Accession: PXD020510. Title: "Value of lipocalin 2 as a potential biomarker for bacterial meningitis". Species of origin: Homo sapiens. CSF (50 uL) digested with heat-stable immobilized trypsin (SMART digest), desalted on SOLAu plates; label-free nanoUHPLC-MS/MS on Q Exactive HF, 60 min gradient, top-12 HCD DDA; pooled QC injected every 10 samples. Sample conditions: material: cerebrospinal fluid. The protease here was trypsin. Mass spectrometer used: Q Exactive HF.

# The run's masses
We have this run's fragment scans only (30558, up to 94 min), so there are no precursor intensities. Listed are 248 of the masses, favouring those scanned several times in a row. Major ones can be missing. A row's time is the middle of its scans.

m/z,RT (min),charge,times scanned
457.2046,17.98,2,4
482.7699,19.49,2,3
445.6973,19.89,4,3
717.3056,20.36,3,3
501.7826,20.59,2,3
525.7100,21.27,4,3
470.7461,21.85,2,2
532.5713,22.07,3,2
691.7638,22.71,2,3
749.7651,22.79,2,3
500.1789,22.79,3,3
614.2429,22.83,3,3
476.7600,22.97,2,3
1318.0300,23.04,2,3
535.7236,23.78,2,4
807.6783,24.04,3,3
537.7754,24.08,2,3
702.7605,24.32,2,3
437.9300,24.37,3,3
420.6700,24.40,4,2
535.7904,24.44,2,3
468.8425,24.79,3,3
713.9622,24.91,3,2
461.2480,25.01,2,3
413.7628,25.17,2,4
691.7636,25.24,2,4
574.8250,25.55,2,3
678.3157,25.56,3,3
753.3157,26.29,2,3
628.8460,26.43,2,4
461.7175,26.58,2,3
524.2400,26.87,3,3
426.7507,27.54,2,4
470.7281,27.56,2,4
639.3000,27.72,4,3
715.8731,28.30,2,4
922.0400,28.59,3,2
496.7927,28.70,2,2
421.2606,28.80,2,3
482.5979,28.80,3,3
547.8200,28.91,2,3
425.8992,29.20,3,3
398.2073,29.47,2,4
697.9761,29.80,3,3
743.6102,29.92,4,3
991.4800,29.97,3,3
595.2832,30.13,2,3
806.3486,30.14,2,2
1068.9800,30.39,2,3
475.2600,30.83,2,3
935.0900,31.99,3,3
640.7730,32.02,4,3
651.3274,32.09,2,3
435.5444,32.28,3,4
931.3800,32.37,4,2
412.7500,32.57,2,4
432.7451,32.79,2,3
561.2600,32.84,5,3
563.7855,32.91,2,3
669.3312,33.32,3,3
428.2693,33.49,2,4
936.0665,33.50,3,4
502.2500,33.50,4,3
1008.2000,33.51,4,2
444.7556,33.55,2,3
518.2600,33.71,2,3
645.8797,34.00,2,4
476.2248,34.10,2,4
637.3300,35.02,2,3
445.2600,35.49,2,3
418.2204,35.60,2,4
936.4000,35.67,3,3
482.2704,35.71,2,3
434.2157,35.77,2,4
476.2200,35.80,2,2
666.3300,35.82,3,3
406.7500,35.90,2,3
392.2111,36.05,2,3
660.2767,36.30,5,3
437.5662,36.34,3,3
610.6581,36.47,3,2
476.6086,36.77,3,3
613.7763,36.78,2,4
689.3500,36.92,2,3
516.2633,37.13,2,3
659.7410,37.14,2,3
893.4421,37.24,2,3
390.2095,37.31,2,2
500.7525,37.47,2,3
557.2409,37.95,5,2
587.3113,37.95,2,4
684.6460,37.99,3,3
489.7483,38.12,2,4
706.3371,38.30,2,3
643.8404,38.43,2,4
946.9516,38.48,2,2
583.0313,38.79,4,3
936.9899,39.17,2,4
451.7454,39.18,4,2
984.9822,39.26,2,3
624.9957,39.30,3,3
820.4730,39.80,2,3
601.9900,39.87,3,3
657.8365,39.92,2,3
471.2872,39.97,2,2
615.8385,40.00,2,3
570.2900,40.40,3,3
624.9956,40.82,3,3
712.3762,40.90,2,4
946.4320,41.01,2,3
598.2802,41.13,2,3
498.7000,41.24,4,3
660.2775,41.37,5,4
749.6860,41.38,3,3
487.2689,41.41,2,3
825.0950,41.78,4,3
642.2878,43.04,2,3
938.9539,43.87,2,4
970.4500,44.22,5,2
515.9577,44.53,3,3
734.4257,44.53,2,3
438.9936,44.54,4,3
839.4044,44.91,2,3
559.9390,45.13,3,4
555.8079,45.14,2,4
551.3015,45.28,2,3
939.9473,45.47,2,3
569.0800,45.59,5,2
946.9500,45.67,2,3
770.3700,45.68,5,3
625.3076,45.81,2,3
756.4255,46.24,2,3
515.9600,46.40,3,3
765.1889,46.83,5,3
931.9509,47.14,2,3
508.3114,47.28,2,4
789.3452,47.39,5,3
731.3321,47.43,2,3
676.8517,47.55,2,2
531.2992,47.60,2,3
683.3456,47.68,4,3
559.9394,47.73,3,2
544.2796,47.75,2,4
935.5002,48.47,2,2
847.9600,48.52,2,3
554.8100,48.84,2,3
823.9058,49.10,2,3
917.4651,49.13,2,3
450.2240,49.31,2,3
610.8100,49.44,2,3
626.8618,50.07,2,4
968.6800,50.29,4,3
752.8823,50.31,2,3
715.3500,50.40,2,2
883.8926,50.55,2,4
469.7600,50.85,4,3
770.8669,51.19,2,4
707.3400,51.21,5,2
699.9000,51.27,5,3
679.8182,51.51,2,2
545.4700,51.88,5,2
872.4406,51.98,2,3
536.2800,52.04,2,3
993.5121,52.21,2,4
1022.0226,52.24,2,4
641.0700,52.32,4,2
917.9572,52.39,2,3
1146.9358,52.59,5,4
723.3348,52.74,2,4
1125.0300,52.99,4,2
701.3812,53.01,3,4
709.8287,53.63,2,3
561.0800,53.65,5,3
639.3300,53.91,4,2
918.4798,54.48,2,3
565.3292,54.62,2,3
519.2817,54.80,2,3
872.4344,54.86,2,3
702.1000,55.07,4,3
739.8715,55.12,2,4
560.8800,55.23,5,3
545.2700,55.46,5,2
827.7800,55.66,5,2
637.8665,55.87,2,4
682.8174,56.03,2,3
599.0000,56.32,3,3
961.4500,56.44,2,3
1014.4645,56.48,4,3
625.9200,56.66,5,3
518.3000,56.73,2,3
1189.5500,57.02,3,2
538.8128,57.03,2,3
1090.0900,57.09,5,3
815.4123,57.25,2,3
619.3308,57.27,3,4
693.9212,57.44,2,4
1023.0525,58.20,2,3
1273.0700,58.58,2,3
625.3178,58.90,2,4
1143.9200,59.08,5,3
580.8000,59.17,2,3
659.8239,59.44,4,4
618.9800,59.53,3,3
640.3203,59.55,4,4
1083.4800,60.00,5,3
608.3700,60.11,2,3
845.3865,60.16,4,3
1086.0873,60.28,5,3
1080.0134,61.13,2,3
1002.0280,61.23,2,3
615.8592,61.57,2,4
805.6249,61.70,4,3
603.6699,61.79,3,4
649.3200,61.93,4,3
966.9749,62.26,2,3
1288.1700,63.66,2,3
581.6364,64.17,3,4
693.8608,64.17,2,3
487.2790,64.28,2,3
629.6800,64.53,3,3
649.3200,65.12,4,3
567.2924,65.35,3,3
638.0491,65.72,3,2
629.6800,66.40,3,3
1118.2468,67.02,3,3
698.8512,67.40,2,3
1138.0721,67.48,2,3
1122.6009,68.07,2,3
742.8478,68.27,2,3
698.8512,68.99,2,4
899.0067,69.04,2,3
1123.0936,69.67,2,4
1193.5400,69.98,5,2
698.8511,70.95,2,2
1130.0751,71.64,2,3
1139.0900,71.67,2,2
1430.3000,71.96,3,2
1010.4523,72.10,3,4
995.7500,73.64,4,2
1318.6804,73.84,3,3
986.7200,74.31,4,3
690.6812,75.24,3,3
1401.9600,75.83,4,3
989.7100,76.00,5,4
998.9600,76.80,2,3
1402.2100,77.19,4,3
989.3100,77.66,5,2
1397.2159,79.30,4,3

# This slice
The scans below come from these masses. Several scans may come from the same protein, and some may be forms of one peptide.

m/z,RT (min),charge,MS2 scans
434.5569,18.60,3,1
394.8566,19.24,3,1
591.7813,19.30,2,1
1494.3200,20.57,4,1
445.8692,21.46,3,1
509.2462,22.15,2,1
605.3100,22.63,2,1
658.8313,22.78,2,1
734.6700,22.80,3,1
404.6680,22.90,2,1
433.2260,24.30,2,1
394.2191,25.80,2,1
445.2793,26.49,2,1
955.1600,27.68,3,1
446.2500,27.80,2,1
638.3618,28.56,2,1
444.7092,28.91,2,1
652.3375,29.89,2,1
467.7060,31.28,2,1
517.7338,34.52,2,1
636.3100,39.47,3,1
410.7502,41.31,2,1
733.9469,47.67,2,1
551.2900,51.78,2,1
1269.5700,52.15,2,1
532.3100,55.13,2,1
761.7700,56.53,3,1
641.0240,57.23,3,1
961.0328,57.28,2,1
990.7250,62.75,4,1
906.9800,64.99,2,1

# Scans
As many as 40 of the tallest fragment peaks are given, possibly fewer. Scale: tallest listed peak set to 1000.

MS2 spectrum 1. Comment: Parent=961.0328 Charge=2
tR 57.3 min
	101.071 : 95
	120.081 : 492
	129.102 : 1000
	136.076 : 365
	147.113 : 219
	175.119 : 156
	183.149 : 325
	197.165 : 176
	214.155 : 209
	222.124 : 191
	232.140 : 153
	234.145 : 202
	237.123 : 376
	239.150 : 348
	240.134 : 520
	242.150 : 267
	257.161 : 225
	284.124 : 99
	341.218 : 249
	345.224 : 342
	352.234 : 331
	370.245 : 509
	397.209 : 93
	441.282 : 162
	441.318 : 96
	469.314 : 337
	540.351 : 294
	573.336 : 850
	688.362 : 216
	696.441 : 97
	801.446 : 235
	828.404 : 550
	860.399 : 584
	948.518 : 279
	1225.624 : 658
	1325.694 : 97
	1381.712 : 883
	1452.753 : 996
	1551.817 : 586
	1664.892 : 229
Identified fragments:
y1 175.119
y2 232.140
y3 345.224
y5 573.336
y6 688.362
y7 801.446
y8 948.518
y10 1225.624
y12 1381.712
y13 1452.753
y14 1551.817
y15 1664.892
b2 257.161
b3 370.245
b4 469.314
b5 540.351
b7 696.441
b2-H2O 239.150
b2-NH3 240.134
b3-H2O 352.234
a4 441.318
int. QI-CO 214.155
int. QI 242.150
int. QIV 341.218
immonium Q 101.071
immonium F 120.081
immonium Y 136.076
Potential peptides:
  KQIVAGVNYFLDVELGR	99%

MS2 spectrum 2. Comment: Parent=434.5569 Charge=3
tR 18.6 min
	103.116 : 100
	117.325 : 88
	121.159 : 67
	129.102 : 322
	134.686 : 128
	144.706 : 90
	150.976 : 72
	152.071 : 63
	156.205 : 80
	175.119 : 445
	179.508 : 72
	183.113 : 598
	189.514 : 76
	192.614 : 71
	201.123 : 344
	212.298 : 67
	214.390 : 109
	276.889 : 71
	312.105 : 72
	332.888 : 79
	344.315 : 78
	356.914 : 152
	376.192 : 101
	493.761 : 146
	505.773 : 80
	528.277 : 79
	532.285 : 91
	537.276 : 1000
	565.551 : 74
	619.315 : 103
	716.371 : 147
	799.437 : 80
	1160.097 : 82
Identified fragments:
y1 175.119
y3 376.192
y5 532.285
y6 619.315
y7 716.371
y9^2+ 493.761
y10^2+ 537.276
y10-H2O^2+ 528.277
a2 201.123
Potential peptides:
  EVSNRPSGVSNR	99%

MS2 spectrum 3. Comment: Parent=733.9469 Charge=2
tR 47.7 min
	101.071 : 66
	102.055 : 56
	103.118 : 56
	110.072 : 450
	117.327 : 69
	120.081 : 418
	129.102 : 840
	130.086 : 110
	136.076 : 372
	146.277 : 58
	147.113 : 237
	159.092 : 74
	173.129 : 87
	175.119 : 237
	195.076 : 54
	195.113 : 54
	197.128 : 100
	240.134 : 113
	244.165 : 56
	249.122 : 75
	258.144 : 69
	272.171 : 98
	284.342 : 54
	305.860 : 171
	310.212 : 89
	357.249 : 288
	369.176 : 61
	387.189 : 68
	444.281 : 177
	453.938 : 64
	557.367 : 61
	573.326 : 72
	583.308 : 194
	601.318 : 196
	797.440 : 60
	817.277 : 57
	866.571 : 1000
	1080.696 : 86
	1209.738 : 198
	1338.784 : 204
Identified fragments:
y1 147.113
y3 357.249
y4 444.281
y5 557.367
y8 866.571
y10 1080.696
y11 1209.738
y12 1338.784
b2 258.144
b3 387.189
b5 601.318
b7 797.440
y1-H2O 129.102
y1-NH3 130.086
b2-H2O 240.134
b3-H2O 369.176
b5-H2O 583.308
a5 573.326
int. PV 197.128
int. IPV 310.212
immonium E 102.055
Potential peptides:
  KEETIPVIISPLK	99%

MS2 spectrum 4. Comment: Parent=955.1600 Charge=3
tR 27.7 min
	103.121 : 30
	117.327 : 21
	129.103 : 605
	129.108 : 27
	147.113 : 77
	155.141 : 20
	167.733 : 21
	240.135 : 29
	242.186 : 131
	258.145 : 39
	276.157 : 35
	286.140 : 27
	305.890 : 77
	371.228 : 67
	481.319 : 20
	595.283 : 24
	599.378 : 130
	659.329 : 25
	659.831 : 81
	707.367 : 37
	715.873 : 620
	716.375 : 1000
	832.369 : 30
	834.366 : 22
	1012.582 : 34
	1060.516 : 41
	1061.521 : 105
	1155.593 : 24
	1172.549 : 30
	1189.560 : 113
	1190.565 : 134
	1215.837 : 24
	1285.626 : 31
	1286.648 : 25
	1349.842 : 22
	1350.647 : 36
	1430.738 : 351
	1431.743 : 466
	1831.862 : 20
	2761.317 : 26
Identified fragments: no ion series assigned
Potential peptides: no peptide assigned

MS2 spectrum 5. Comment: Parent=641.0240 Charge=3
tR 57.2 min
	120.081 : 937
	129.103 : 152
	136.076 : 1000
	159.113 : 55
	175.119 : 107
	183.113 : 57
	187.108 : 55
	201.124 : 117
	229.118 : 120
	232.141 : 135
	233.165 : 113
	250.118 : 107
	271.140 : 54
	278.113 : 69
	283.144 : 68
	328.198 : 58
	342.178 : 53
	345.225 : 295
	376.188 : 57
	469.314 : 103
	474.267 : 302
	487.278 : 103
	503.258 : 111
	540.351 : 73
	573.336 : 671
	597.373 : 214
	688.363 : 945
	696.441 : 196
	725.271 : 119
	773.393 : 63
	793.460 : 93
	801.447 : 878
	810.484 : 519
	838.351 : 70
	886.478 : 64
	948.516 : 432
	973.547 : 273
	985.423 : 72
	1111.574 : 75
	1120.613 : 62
The same neutral mass as scan 1, in a different charge state and at about the same time. Recurring here: that scan's b7, y1, y2, y3, y5, y6, y7 and y8.
Identified fragments:
y1 175.119
y2 232.141
y3 345.225
y4 474.267
y5 573.336
y6 688.363
y7 801.447
y8 948.516
y9 1111.574
b4 469.314
b5 540.351
b6 597.373
b7 696.441
b8 810.484
b9 973.547
b9^2+ 487.278
b10 1120.613
y3-NH3 328.198
b2-H2O^2+ 120.081
b8-NH3 793.460
int. LD-CO 201.124
int. LD 229.118
int. NY-CO 250.118
int. GVN 271.140
int. NY 278.113
int. AGVN 342.178
int. FLD 376.188
immonium Y 136.076
Potential peptides:
  KQIVAGVNYFLDVELGR	99%

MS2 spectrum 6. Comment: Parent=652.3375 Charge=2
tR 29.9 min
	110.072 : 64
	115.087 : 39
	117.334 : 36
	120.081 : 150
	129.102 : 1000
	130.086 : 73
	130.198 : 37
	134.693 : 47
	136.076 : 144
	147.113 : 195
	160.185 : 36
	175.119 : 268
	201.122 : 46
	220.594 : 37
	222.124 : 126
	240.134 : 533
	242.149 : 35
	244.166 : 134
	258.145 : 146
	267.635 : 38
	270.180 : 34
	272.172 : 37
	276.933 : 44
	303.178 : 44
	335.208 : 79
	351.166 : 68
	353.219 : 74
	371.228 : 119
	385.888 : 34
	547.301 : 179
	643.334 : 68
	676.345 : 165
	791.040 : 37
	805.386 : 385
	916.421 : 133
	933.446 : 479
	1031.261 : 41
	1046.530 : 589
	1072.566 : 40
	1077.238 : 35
Identified fragments:
y1 175.119
y2 303.178
y4 547.301
y5 676.345
y6 805.386
y7 933.446
y8 1046.530
b2 258.145
b3 371.228
y7-NH3 916.421
b2-H2O 240.134
b3-H2O 353.219
p-H2O^2+ 643.334
int. LQ 242.149
Potential peptides:
  EKLQEEMLQR	99%

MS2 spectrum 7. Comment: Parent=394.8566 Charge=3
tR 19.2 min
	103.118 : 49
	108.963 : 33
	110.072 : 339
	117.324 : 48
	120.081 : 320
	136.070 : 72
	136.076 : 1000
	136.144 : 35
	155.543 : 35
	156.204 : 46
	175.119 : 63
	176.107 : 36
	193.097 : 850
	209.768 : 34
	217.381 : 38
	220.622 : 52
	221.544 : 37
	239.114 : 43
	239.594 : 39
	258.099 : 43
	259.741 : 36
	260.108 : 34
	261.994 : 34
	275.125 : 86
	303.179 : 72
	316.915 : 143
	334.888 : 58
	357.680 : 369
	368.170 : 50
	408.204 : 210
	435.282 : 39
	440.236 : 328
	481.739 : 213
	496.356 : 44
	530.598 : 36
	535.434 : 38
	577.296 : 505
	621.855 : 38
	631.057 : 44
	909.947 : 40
Identified fragments:
y1 175.119
y2 303.179
y3 440.236
y3^2+ 220.622
y4 577.296
y5^2+ 357.680
y6^2+ 408.204
y7^2+ 481.739
a2 193.097
int. TH 239.114
int. HH 275.125
immonium H 110.072
immonium F 120.081
immonium Y 136.076
Potential peptides:
  GYFTHHHQR	99%

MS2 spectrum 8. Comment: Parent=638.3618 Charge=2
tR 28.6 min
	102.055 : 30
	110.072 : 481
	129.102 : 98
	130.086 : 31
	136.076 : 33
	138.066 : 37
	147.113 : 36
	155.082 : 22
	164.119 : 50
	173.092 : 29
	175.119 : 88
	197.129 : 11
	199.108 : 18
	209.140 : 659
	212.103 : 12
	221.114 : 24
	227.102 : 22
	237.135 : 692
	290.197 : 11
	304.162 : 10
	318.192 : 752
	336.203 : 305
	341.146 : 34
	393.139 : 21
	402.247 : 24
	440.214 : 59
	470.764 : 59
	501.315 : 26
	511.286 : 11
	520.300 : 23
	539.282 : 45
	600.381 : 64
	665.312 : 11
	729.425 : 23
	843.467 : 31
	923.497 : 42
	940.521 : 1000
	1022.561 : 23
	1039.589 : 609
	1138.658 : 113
Identified fragments:
y1 175.119
y3 402.247
y4 501.315
y5 600.381
y6 729.425
y7 843.467
y8 940.521
y8^2+ 470.764
y9 1039.589
y9^2+ 520.300
y10 1138.658
b2 237.135
b3 336.203
y8-NH3 923.497
y9-NH3 1022.561
b3-H2O 318.192
a2 209.140
int. VP 197.129
int. PN 212.103
int. PNE 341.146
int. VPNE 440.214
int. PNEVV 539.282
immonium E 102.055
immonium H 110.072
Potential peptides:
  HVVPNEVVVQR	99%

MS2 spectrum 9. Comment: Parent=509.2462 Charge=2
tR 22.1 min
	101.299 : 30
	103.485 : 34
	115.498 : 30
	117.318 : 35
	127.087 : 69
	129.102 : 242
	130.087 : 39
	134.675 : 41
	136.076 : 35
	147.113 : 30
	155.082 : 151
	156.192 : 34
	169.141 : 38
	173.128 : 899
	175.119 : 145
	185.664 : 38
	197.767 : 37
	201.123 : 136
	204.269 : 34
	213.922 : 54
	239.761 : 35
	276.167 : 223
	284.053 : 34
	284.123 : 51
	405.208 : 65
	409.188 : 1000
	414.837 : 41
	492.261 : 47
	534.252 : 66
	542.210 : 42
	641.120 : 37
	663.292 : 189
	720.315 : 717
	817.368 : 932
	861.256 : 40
Identified fragments:
y1 175.119
y2 276.167
y3 405.208
y4 534.252
y5 663.292
y6 720.315
y7 817.368
y7^2+ 409.188
b2 201.123
a2 173.128
int. PG-CO 127.087
int. PG 155.082
int. PGE 284.123
int. PGEEE 542.210
Potential peptides:
  TVPGEEETR	99%

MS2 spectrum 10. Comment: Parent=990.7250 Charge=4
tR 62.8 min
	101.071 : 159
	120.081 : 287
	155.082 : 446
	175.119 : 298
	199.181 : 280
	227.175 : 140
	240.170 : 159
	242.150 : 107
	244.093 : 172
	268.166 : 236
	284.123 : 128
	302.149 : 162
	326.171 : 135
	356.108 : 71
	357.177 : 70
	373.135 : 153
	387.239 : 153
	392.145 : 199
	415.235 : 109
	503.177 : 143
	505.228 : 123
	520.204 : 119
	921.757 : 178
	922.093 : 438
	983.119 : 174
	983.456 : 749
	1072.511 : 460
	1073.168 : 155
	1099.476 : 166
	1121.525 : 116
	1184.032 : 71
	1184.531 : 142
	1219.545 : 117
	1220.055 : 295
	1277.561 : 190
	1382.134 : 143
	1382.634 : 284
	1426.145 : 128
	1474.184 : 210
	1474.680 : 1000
Identified fragments:
y1 175.119
y21^2+ 1184.032
y22^2+ 1219.545
y25^2+ 1382.134
y25^3+ 921.757
y27^2+ 1474.184
y27^3+ 983.119
b2 227.175
a2 199.181
int. AAV 242.150
int. PGI 268.166
int. FPG 302.149
int. PLD 326.171
int. LQD 357.177
int. QDE 373.135
int. DEF 392.145
int. FPGI 415.235
int. QDEF 520.204
immonium Q 101.071
immonium F 120.081
y25^3+ M+1 922.093
y21^2+ M+1 1184.531
y22^2+ M+1 1220.055
y25^2+ M+1 1382.634
Potential peptides:
  LLQDEFPGIPSPLDAAVECH[+15.9949]RGECQAEGVLFFQGDR	30%
  something else	70%

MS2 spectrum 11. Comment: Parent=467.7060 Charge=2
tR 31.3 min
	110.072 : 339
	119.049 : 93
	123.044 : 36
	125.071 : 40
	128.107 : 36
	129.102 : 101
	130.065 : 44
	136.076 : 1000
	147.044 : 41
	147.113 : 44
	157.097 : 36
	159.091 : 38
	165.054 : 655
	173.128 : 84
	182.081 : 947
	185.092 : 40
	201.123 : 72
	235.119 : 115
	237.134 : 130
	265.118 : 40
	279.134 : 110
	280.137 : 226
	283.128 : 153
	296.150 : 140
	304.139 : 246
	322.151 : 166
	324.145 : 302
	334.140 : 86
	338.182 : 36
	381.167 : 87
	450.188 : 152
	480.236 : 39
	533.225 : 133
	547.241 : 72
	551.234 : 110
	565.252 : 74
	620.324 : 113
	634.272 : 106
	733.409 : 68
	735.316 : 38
Identified fragments:
y1 182.081
y2 283.128
b2 185.092
b3 322.151
b5 565.252
y2-H2O 265.118
b3-H2O 304.139
b5-H2O 547.241
b6-H2O 634.272
b7-H2O 735.316
a2 157.097
int. PH 235.119
int. HW-CO 296.150
int. HW 324.145
int. HWG 381.167
immonium H 110.072
immonium Y 136.076
immonium W 159.091
Potential peptides:
  SPHWGSTY	99%

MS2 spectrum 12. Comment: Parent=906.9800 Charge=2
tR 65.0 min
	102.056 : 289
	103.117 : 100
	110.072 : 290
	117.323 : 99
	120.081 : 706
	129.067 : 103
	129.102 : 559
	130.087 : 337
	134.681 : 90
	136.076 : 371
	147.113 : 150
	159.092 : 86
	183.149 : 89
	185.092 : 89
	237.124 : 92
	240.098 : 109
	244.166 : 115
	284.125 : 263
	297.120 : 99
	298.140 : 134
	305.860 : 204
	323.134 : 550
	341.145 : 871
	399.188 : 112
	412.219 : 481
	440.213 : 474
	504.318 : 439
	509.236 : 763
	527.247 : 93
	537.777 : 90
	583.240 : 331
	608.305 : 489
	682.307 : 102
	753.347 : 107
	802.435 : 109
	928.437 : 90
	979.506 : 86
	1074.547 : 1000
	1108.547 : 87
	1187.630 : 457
Identified fragments:
y1 147.113
y4 504.318
y10 1074.547
y10^2+ 537.777
y11 1187.630
b3 341.145
b4 440.213
b5 527.247
y1-H2O 129.102
y1-NH3 130.087
b3-H2O 323.134
b5-H2O 509.236
b6-H2O 608.305
a4 412.219
int. PEG 284.125
int. Q[Ammonia-loss]VS 298.140
int. TQ[Ammonia-loss]VS 399.188
immonium E 102.056
immonium F 120.081
Potential peptides:
  QTQ[Ammonia-loss]VSVLPEGGETPLFK	20%
  Q[Ammonia-loss]TQVSVLPEGGETPLFK	20%
  something else	60%
Same sequence; the site is what is uncertain.

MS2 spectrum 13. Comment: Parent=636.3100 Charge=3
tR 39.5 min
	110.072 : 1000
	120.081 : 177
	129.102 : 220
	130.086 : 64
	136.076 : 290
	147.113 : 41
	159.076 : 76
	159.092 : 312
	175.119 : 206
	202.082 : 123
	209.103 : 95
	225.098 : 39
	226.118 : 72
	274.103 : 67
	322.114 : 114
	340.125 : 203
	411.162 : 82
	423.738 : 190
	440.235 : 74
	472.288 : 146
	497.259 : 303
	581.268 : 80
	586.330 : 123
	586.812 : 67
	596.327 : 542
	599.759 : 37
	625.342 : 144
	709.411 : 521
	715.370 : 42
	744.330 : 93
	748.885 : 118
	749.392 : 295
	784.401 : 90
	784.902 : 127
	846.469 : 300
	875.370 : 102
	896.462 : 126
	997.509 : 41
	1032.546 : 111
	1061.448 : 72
Identified fragments:
y1 175.119
y3 440.235
y4 497.259
y5 596.327
y6 709.411
y7 846.469
y7^2+ 423.738
y8 1032.546
y12^2+ 748.885
y13^2+ 784.401
b3 340.125
b4 411.162
b6 581.268
b7 744.330
b8 875.370
b9 1061.448
b10^2+ 599.759
b3-H2O 322.114
int. HA 209.103
int. SH 225.098
immonium H 110.072
immonium Y 136.076
immonium W 159.092
y13^2+ M+1 784.902
Potential peptides:
  DSHAGLYMWHLVGHQR	99%

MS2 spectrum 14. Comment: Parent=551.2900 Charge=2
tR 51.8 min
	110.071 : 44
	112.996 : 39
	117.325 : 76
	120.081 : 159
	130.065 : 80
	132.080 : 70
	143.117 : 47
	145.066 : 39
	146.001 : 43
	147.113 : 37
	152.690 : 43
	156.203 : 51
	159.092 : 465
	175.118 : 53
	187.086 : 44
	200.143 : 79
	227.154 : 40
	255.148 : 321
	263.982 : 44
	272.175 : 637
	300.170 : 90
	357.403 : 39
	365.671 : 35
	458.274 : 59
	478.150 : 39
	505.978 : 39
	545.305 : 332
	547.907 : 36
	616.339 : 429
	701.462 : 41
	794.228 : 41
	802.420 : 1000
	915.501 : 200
Identified fragments:
y1 175.118
y2 272.175
y4 458.274
y5 545.305
y6 616.339
y7 802.420
y8 915.501
b2 300.170
y2-NH3 255.148
immonium W 159.092
Potential peptides:
  WLWASVSPR	99%

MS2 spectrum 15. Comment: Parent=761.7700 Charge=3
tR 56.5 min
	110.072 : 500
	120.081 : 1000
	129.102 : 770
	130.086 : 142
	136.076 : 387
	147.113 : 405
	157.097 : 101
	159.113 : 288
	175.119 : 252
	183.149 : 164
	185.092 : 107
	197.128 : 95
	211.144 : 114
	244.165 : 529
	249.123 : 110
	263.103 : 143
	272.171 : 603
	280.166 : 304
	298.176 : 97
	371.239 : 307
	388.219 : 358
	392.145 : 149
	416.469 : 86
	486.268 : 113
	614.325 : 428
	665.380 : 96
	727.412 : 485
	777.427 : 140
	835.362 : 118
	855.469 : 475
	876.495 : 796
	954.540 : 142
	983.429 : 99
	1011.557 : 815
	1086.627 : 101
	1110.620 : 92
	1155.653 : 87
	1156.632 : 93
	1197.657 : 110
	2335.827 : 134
Identified fragments:
y1 175.119
y2 272.171
y3 371.239
y4 486.268
y5 614.325
y6 727.412
y7 855.469
y8 954.540
y9 1011.557
y10 1110.620
y11 1197.657
b2 185.092
b8 777.427
b9 876.495
b11 1086.627
b14^2+ 665.380
b12-H2O 1155.653
a2 157.097
int. PL-CO 183.149
int. VP 197.128
int. PL 211.144
int. PLS-H2O 280.166
int. PLS 298.176
immonium H 110.072
Potential peptides:
  SPSVVHLGVPLSVGVQLQDVPR	99%

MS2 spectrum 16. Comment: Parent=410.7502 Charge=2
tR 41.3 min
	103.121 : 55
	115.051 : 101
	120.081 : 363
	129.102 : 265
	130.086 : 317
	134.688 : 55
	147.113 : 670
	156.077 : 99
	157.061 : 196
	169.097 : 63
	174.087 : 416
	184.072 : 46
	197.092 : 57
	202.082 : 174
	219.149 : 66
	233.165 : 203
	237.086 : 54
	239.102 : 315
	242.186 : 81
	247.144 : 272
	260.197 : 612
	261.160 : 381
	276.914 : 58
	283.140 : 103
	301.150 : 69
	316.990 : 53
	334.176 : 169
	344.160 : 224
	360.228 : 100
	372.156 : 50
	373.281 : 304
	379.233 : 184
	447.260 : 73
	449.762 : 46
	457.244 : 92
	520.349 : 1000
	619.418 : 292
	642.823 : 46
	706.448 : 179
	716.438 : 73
Identified fragments:
y1 147.113
y2 260.197
y3 373.281
y4 520.349
y5 619.418
y6 706.448
b2 202.082
b3 301.150
y1-H2O 129.102
y1-NH3 130.086
y2-H2O 242.186
b2-H2O 184.072
b3-H2O 283.140
a2 174.087
int. VF-CO 219.149
int. FL-CO 233.165
int. VF 247.144
int. FL 261.160
int. SVF 334.176
int. VFL 360.228
int. SVFL 447.260
immonium F 120.081
Potential peptides:
  NSVFLIK	99%

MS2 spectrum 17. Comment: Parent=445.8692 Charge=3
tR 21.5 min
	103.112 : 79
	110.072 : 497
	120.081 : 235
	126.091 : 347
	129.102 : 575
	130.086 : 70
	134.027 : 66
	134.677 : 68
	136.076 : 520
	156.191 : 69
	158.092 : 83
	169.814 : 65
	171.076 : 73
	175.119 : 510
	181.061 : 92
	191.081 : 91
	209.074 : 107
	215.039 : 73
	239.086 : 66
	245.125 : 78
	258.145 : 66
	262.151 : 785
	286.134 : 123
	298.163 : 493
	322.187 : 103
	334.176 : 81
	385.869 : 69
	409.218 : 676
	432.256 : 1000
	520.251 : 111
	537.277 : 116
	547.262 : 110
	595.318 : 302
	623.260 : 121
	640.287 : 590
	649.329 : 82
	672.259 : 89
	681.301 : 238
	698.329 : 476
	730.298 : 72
Identified fragments:
y1 175.119
y2 262.151
y3 409.218
b5 681.301
y1-NH3 158.092
y2-NH3 245.125
b2-H2O^2+ 120.081
immonium Y 136.076
Potential peptides:
  KQNYM[Oxidation]MNFSR isolated at M+1	50%
  KQNYM[Oxidation]MN[Deamidated]FSR	20%
  something else	30%
A deamidated peptide is hard to tell from a heavier isotope of the unmodified one.

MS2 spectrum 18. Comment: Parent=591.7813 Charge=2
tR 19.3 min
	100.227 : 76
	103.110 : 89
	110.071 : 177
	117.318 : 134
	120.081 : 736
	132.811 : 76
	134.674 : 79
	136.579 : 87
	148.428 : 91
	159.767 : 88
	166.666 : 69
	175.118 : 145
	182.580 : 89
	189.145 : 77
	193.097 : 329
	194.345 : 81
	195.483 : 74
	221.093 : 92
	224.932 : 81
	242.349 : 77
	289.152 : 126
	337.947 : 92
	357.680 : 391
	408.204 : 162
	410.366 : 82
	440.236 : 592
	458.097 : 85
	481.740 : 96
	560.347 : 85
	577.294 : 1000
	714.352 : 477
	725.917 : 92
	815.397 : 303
The same neutral mass as scan 7, at another charge and at about the same time. Recurring here: scan 7's y1, y3, y4, y5^2+, y6^2+ and y7^2+.
Identified fragments:
y1 175.118
y3 440.236
y4 577.294
y4^2+ 289.152
y5 714.352
y5^2+ 357.680
y6 815.397
y6^2+ 408.204
y7^2+ 481.740
b2 221.093
a2 193.097
immonium H 110.071
immonium F 120.081
Potential peptides:
  GYFTHHHQR	99%

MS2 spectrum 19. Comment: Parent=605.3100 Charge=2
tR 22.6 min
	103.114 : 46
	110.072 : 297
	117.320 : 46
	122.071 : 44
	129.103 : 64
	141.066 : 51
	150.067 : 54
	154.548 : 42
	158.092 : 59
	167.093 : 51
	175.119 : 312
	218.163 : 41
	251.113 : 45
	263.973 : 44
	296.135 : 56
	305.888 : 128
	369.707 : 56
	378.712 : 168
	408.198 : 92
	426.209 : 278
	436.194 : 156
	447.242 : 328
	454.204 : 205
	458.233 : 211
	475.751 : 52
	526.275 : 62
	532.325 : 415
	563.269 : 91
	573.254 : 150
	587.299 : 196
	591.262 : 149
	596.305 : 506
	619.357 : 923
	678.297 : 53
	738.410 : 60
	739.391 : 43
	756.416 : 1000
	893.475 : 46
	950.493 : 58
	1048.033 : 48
Identified fragments:
y1 175.119
y4 532.325
y5 619.357
y6 756.416
y6^2+ 378.712
y7 893.475
y7^2+ 447.242
y8 950.493
y8^2+ 475.751
y9^2+ 526.275
b5 454.204
b6 591.262
b6^2+ 296.135
b7 678.297
y1-NH3 158.092
y6-H2O 738.410
y6-NH3 739.391
y6-H2O^2+ 369.707
b2-H2O 141.066
b5-H2O 436.194
b6-H2O 573.254
a5 426.209
a6 563.269
p-H2O^2+ 596.305
immonium H 110.072
Potential peptides:
  GTTGHHSPLFR	99%

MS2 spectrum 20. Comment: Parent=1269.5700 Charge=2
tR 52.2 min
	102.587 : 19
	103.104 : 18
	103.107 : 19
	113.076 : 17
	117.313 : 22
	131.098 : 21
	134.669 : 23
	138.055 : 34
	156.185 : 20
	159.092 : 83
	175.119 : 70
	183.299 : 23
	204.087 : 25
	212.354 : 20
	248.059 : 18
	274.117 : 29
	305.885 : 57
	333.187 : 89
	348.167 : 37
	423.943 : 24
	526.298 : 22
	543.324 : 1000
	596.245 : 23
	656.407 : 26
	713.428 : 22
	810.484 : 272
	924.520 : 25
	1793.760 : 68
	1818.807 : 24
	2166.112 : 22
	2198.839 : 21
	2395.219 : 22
Identified fragments:
y1 175.119
y3 333.187
y5 543.324
y6 656.407
y7 713.428
y8 810.484
y9 924.520
b2 274.117
y5-NH3 526.298
immonium W 159.092
Potential peptides:
  WSGQTAICDNGAGYCSNPGIPIGTR	90%

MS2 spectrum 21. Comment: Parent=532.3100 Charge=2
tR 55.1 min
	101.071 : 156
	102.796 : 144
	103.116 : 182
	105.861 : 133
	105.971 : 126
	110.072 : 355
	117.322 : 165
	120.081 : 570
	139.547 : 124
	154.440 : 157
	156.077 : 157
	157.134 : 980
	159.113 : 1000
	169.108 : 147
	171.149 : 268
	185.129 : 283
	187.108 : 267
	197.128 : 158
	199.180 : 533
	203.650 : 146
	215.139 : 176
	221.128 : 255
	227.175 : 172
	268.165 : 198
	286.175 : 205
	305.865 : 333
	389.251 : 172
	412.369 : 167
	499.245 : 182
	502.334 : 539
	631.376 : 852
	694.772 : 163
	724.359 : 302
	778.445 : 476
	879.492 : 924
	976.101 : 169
Identified fragments:
y3 389.251
y4 502.334
y5 631.376
y6 778.445
y7 879.492
b2 185.129
b3 286.175
b3-H2O 268.165
a2 157.134
int. LT-H2O 197.128
int. LT 215.139
immonium F 120.081
Potential peptides:
  ALTFELTLR	99%

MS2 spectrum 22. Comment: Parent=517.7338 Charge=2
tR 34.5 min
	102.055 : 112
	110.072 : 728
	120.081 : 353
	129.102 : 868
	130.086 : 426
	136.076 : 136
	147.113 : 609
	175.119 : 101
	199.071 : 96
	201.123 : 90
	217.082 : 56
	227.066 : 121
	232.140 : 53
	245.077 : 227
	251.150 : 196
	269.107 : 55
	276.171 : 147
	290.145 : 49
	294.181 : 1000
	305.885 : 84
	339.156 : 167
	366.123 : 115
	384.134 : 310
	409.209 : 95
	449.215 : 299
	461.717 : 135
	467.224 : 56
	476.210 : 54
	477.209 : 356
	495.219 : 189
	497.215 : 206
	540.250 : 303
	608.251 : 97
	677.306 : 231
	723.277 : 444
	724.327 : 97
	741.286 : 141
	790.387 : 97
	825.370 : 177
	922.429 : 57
Identified fragments:
y1 147.113
y2 294.181
y3 409.209
y4 540.250
y5 677.306
y5^2+ 339.156
y6 790.387
b2 245.077
b4 495.219
b6 741.286
y1-H2O 129.102
y1-NH3 130.086
y2-H2O 276.171
b2-H2O 227.066
b4-H2O 477.209
b5-H2O 608.251
b6-H2O 723.277
a1 102.055
a2 217.082
a4 467.224
int. LH 251.150
int. HM 269.107
int. HMD 384.134
int. DLHM 497.215
immonium H 110.072
immonium F 120.081
Potential peptides:
  EDLHMDFK	99%

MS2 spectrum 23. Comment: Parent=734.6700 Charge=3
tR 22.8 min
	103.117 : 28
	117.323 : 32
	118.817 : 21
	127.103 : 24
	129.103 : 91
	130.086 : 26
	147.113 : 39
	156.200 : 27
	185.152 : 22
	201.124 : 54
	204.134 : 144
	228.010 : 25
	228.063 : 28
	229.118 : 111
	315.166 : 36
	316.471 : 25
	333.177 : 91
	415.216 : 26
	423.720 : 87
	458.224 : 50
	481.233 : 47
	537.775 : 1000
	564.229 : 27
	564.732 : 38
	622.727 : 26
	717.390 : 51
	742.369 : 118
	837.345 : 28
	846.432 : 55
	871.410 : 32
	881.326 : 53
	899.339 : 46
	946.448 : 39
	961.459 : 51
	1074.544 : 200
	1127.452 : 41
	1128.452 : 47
Identified fragments: no ion series assigned
Potential peptides: no confident match

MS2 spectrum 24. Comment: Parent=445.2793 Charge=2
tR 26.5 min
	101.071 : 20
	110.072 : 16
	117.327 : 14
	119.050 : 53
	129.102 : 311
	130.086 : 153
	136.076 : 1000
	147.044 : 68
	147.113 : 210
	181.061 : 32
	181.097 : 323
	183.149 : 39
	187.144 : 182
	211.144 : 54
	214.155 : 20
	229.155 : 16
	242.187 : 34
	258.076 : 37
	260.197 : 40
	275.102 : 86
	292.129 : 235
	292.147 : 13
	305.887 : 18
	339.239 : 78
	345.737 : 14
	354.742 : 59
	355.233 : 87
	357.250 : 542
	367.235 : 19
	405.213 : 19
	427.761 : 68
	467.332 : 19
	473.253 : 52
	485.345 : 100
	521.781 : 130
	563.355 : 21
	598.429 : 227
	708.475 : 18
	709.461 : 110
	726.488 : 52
Identified fragments:
y1 147.113
y2 260.197
y3 357.250
y4 485.345
y5 598.429
y6 726.488
b2 292.129
b3 405.213
y1-H2O 129.102
y1-NH3 130.086
y2-H2O 242.187
y3-H2O 339.239
y4-H2O 467.332
y6-NH3 709.461
y6-NH3^2+ 355.233
b2-NH3 275.102
int. PL-CO 183.149
int. PL 211.144
immonium Q 101.071
immonium Y 136.076
Potential peptides:
  YQIKPLK	99%

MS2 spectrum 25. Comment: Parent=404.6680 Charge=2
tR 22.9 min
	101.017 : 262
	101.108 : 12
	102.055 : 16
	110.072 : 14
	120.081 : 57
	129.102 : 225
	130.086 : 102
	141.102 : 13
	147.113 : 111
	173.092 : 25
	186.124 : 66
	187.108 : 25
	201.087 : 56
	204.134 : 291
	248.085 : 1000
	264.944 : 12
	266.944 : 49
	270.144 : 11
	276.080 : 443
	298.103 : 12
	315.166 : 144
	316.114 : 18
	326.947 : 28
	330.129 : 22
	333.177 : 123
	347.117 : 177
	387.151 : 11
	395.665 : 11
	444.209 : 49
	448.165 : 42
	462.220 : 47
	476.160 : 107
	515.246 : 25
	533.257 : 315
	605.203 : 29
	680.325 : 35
Identified fragments:
y1 147.113
y2 204.134
y3 333.177
y4 462.220
b4 347.117
b5 476.160
b6 605.203
y1-H2O 129.102
y1-NH3 130.086
y2-H2O 186.124
y2-NH3 187.108
y3-H2O 315.166
y4-H2O 444.209
a5 448.165
p-H2O^2+ 395.665
int. EEG-H2O 298.103
int. EEG 316.114
immonium K 101.108
immonium E 102.055
Potential peptides:
  GSSDEEGK	98%

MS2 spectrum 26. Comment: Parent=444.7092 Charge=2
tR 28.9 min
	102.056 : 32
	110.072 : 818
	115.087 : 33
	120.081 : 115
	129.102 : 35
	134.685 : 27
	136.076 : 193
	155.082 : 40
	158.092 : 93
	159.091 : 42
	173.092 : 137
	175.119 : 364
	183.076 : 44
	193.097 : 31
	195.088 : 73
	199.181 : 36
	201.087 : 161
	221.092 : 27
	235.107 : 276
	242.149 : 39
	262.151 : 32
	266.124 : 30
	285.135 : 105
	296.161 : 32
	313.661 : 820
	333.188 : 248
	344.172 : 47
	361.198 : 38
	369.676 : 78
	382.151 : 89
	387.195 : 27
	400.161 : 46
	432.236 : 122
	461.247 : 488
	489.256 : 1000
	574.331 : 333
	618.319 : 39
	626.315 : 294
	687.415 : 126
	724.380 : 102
Identified fragments:
y1 175.119
y2 361.198
y3 432.236
y4 489.256
y5 626.315
y5^2+ 313.661
y6^2+ 387.195
b3 400.161
y1-NH3 158.092
y2-NH3 344.172
b3-H2O 382.151
a2 235.107
int. HG 195.088
int. HGA 266.124
int. FH 285.135
immonium H 110.072
immonium F 120.081
immonium W 159.091
Potential peptides:
  DFHGAWR	99%

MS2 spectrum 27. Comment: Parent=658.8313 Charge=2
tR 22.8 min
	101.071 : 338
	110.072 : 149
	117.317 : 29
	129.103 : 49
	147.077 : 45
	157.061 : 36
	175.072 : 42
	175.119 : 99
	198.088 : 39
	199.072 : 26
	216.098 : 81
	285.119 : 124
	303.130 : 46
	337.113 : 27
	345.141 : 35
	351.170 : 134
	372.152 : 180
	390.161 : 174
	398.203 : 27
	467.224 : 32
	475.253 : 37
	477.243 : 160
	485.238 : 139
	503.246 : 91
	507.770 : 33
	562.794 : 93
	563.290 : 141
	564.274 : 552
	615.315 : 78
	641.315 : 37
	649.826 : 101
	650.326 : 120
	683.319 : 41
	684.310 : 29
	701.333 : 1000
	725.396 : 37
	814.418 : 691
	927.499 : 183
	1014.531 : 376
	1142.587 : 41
Identified fragments: no ion series assigned
Potential peptides: unidentified

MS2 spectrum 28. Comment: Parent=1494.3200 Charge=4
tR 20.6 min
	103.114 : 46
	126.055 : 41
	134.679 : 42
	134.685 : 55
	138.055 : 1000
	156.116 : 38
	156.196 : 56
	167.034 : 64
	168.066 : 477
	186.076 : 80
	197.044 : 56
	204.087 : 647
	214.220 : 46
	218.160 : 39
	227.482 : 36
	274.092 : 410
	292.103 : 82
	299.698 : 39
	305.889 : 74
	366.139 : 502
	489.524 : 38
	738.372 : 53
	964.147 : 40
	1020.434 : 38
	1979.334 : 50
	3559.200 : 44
Identified fragments: no ion series assigned
Potential peptides: not identified

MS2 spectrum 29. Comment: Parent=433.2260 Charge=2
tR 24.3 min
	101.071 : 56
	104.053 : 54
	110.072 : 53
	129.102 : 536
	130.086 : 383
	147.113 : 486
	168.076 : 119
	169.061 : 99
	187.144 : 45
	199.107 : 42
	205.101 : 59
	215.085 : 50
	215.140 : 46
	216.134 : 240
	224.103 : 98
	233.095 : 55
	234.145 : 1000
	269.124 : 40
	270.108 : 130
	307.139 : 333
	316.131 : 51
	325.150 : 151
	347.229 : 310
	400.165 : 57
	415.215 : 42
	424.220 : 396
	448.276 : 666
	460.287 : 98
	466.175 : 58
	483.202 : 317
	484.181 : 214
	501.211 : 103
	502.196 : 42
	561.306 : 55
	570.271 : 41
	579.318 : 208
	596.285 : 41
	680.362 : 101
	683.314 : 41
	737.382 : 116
Identified fragments:
y1 147.113
y2 234.145
y3 347.229
y4 448.276
y5 579.318
y6 680.362
y7 737.382
y1-H2O 129.102
y1-NH3 130.086
y2-H2O 216.134
y5-H2O 561.306
b2-H2O 168.076
b2-NH3 169.061
b3-H2O 269.124
b3-NH3 270.108
b4-H2O 400.165
b5-H2O 501.211
b5-NH3 502.196
a1 101.071
p-H2O^2+ 424.220
int. TL-CO 187.144
int. TM-CO 205.101
int. TM-H2O 215.085
int. TL 215.140
int. TM 233.095
immonium M 104.053
Potential peptides:
  QGTMTLSK	99%

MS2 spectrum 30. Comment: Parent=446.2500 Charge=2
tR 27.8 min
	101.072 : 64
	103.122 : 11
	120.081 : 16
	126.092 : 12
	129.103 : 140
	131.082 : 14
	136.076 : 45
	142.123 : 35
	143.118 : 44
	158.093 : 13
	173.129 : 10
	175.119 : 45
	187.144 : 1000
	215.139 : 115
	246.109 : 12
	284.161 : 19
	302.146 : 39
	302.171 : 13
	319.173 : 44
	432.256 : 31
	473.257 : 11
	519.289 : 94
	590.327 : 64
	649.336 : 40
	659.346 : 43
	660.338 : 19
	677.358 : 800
Identified fragments:
y1 175.119
y3 319.173
y4 432.256
y5 519.289
y6 590.327
y7 677.358
b2 215.139
b3 302.171
y1-NH3 158.093
y3-NH3 302.146
y7-H2O 659.346
y7-NH3 660.338
b3-H2O 284.161
a2 187.144
int. SAS 246.109
Potential peptides:
  TISASLGSR	99%

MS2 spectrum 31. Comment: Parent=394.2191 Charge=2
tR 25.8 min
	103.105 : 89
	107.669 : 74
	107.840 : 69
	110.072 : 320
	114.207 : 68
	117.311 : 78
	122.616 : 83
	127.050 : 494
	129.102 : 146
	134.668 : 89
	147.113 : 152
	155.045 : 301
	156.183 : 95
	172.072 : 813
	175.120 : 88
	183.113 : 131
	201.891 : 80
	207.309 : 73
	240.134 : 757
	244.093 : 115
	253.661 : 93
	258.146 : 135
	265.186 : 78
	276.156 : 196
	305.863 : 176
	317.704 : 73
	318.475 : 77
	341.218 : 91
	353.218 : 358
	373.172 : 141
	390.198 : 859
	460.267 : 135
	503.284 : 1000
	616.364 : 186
Identified fragments:
y1 147.113
y2 276.156
y3 390.198
y4 503.284
y5 616.364
b2 172.072
y1-H2O 129.102
y2-H2O 258.146
y3-NH3 373.172
b2-NH3 155.045
int. NE 244.093
int. NIL 341.218
Potential peptides:
  GNILNEK	99%

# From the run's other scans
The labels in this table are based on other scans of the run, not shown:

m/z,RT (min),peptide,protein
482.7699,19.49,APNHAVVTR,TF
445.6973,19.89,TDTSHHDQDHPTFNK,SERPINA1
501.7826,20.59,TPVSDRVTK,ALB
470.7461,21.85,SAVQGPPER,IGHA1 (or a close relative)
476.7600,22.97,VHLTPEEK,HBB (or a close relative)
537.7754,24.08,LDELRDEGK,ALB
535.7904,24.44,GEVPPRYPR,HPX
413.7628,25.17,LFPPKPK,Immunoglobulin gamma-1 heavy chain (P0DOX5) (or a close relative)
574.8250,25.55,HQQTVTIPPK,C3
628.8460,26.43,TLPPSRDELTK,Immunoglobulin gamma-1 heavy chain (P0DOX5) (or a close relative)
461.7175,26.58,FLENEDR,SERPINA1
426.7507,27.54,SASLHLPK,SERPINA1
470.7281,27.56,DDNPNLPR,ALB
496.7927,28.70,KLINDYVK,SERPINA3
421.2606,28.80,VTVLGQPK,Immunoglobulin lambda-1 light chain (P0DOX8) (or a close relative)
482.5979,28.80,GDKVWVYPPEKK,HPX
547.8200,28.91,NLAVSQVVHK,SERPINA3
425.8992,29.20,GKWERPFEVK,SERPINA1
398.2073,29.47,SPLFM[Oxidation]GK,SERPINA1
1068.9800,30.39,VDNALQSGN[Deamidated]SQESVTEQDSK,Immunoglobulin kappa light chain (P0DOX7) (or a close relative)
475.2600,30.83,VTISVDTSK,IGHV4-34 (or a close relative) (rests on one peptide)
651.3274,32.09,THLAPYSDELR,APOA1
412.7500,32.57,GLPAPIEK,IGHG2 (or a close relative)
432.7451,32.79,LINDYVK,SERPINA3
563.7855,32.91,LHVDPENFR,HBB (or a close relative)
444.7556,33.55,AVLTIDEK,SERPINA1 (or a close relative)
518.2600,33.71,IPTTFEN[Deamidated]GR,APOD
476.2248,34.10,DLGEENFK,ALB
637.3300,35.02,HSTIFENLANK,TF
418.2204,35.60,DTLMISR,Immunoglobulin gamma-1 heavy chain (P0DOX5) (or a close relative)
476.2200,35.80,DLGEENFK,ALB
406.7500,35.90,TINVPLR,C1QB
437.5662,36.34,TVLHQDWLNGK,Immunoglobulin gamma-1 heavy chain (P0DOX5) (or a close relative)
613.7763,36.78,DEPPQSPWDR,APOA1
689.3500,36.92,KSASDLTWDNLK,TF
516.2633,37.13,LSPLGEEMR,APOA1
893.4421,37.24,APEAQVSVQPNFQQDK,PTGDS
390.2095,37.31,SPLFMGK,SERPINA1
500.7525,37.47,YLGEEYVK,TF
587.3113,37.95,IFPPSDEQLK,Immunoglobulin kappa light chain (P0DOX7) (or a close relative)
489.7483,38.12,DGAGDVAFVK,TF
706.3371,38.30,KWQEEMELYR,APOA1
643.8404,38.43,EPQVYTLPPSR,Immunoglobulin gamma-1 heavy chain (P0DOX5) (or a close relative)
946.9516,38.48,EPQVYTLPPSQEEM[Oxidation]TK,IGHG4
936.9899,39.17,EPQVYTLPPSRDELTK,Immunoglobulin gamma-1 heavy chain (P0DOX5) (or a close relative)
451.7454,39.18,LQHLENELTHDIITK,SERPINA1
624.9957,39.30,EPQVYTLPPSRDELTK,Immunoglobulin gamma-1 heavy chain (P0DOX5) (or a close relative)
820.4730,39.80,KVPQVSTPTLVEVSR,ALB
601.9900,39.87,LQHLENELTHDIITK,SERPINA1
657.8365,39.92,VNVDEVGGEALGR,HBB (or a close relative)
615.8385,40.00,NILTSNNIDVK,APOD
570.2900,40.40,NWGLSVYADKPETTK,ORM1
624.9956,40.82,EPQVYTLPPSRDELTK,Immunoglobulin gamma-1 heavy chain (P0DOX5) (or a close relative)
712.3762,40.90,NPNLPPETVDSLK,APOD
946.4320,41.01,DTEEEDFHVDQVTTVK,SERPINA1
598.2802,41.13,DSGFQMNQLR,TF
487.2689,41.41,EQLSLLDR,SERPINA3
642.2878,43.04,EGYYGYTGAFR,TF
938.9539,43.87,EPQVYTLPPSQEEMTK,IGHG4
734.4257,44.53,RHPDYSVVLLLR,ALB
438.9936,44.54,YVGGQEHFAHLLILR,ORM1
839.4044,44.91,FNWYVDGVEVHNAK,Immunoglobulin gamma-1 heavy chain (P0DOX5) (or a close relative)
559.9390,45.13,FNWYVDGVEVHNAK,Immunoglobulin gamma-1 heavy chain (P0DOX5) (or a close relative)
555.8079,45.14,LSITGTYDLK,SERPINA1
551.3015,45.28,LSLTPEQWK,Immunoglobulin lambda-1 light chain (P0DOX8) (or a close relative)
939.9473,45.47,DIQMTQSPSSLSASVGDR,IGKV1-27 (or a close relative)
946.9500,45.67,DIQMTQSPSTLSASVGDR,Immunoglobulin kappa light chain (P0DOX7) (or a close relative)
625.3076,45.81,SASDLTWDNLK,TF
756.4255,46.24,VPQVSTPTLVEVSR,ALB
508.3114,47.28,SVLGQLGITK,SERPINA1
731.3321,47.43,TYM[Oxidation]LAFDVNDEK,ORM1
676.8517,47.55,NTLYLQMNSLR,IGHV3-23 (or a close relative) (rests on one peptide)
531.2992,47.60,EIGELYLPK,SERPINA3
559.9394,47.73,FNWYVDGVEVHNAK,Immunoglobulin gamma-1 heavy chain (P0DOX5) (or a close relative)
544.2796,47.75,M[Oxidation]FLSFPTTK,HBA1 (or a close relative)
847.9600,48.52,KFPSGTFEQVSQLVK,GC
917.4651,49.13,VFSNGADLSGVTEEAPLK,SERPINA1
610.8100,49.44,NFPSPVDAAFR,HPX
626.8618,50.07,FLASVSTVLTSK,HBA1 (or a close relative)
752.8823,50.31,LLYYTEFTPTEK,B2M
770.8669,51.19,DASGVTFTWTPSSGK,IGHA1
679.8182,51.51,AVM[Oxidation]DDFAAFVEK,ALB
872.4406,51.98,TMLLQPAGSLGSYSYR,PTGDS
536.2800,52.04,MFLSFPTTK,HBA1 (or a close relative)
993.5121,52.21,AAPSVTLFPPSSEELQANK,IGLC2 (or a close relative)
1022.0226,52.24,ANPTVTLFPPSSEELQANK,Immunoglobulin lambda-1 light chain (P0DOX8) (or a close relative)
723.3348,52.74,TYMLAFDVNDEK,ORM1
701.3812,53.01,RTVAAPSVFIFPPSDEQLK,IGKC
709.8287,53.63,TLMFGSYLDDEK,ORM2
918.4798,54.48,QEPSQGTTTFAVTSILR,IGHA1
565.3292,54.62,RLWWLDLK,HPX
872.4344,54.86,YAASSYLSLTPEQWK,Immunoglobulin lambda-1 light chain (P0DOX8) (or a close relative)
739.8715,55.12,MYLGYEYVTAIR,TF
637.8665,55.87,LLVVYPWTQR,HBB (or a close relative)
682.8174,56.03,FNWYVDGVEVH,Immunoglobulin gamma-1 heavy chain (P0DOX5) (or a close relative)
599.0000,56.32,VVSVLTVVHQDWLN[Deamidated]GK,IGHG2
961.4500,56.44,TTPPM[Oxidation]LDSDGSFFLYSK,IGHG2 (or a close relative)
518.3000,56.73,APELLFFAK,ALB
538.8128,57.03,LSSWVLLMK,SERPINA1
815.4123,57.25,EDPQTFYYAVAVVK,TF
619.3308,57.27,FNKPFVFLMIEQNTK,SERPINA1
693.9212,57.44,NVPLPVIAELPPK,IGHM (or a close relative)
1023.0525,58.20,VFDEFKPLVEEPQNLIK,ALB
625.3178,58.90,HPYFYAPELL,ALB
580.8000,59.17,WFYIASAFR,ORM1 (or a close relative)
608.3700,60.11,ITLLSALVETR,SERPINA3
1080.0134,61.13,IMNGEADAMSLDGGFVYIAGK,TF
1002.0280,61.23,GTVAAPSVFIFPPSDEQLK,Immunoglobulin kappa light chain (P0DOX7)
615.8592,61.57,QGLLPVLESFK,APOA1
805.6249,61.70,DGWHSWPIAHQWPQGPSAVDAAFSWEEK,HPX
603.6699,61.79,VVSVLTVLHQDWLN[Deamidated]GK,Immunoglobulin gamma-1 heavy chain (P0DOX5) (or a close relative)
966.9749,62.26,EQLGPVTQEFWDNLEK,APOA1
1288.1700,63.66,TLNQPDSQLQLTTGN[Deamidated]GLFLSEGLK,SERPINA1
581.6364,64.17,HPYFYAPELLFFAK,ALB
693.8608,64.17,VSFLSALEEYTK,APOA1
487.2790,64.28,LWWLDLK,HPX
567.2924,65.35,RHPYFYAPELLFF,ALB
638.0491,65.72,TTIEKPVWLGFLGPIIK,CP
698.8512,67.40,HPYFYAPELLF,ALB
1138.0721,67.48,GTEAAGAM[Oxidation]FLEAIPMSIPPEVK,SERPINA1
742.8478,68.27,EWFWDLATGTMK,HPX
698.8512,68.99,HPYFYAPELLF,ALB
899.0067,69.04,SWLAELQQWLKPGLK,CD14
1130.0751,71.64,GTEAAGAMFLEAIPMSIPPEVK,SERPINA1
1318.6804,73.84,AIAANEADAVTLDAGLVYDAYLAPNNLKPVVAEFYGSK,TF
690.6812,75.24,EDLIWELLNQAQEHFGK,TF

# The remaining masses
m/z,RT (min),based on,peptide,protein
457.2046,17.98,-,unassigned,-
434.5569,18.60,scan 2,EVSNRPSGVSNR,IGLV2-14
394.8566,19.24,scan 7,GYFTHHHQR,ADAMDEC1
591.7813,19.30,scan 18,GYFTHHHQR,ADAMDEC1
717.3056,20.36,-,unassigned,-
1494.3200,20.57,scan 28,unassigned,-
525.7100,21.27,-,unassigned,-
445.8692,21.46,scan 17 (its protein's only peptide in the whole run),KQNYM[Oxidation]MNFSR isolated at M+1 (uncertain),"RELN, if the peptide is right (rests on one peptide)"
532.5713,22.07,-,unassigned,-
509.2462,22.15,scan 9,TVPGEEETR,IL1R2
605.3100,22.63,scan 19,GTTGHHSPLFR,CHI3L1
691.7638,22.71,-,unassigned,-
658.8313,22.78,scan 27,unassigned,-
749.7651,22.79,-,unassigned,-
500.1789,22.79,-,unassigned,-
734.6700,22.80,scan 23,unassigned,-
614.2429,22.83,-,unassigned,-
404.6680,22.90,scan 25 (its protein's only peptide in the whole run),GSSDEEGK,HDGF (rests on one peptide)
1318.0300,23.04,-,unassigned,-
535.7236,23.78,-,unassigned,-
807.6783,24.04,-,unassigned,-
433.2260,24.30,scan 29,QGTMTLSK,CST3
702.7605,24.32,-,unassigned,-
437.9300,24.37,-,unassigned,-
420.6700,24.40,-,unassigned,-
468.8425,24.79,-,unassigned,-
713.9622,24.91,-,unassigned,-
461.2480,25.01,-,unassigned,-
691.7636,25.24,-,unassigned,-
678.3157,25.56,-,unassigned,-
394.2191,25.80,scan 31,GNILNEK,ADAMDEC1
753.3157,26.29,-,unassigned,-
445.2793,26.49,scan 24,YQIKPLK,ADAMDEC1
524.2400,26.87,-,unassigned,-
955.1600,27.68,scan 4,unassigned,-
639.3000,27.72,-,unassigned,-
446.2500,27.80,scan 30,TISASLGSR,IL1R2
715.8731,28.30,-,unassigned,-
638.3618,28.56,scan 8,HVVPNEVVVQR,GSN
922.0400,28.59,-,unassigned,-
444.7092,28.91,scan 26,DFHGAWR,CHI3L1
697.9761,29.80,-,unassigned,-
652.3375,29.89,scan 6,EKLQEEMLQR,VIM
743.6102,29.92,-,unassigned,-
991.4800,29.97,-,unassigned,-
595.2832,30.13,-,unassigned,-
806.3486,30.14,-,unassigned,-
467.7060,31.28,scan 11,SPHWGSTY,PTGDS
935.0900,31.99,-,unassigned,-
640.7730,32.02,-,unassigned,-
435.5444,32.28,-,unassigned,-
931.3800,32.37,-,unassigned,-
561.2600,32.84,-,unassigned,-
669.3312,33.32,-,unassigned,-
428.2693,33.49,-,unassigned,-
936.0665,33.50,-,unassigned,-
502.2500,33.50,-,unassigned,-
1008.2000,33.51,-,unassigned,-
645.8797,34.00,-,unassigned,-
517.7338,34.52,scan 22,EDLHMDFK,IL1R2
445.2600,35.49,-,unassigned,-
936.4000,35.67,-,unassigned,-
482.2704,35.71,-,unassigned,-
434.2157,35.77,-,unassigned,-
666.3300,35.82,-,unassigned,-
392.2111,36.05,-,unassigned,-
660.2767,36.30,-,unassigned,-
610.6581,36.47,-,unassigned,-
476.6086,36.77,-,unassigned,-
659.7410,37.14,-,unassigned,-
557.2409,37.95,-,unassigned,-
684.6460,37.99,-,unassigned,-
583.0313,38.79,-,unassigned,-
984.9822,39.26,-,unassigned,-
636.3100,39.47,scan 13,DSHAGLYMWHLVGHQR,SECTM1
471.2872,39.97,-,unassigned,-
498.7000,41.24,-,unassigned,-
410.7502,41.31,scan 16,NSVFLIK,HPX
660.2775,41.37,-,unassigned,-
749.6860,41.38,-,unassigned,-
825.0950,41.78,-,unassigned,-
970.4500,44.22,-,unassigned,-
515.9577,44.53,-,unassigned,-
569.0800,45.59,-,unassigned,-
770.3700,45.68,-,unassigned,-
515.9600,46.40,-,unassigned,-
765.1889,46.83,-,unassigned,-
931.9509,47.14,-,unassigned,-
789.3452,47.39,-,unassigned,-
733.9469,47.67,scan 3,KEETIPVIISPLK,IL1R2
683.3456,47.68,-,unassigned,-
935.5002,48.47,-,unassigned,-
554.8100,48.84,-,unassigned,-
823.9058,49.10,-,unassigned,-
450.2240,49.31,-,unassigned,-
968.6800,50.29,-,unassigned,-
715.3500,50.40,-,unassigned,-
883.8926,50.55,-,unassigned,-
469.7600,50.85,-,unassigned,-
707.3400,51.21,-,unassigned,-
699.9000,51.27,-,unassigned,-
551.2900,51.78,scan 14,WLWASVSPR,IL1R2
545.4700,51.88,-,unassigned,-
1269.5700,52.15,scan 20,WSGQTAICDNGAGYCSNPGIPIGTR,CFB
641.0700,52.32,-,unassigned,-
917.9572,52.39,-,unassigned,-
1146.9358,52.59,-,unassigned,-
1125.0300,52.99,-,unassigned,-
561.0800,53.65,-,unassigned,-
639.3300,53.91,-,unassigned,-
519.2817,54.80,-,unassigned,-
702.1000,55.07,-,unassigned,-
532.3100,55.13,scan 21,ALTFELTLR,CSF1R
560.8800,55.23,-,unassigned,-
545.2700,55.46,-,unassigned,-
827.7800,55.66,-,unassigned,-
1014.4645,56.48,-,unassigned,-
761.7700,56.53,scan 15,SPSVVHLGVPLSVGVQLQDVPR,C4B (or a close relative)
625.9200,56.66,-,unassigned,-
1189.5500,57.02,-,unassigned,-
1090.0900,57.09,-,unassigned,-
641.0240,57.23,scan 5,KQIVAGVNYFLDVELGR,CST3
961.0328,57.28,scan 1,KQIVAGVNYFLDVELGR,CST3
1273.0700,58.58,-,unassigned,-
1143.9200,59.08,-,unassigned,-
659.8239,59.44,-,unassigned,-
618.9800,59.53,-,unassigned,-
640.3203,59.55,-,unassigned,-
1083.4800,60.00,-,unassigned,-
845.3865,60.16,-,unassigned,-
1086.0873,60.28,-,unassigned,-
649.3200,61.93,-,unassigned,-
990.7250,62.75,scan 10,LLQDEFPGIPSPLDAAVECH[+15.9949]RGECQAEGVLFFQGDR (only a guess),"HPX, if the peptide is right"
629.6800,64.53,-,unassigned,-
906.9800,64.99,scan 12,QTQ[Ammonia-loss]VSVLPEGGETPLFK (only a guess),"GSN, if the peptide is right"
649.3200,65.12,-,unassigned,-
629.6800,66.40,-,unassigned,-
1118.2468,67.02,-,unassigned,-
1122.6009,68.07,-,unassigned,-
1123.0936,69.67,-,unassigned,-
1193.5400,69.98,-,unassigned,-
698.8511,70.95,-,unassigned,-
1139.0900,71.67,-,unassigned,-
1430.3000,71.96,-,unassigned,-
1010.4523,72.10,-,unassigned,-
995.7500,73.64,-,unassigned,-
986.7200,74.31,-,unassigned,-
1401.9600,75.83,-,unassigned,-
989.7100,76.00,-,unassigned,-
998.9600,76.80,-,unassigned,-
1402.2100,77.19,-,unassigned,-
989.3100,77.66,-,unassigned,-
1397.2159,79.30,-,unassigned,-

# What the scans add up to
- Scans 1, 5 and 29: 2 peptides of Cystatin-C (CST3, P01034). These scans cover residues 80-96 and 133-140 of its 146 residues.
- Scans 3, 9, 14, 22 and 30: 5 peptides of Interleukin-1 receptor type 2 (IL1R2, P27930). These scans cover residues 56-64, 77-85, 232-253 and 318-325 of its 398 residues.
- Scans 7, 18, 24 and 31: 3 peptides of ADAM DEC1 (ADAMDEC1, O15204). These scans cover residues 128-134 and 148-163 of its 470 residues.
- Scans 19 and 26: 2 peptides of Chitinase-3-like protein 1 (CHI3L1, P36222). These scans cover residues 207-224 of its 383 residues.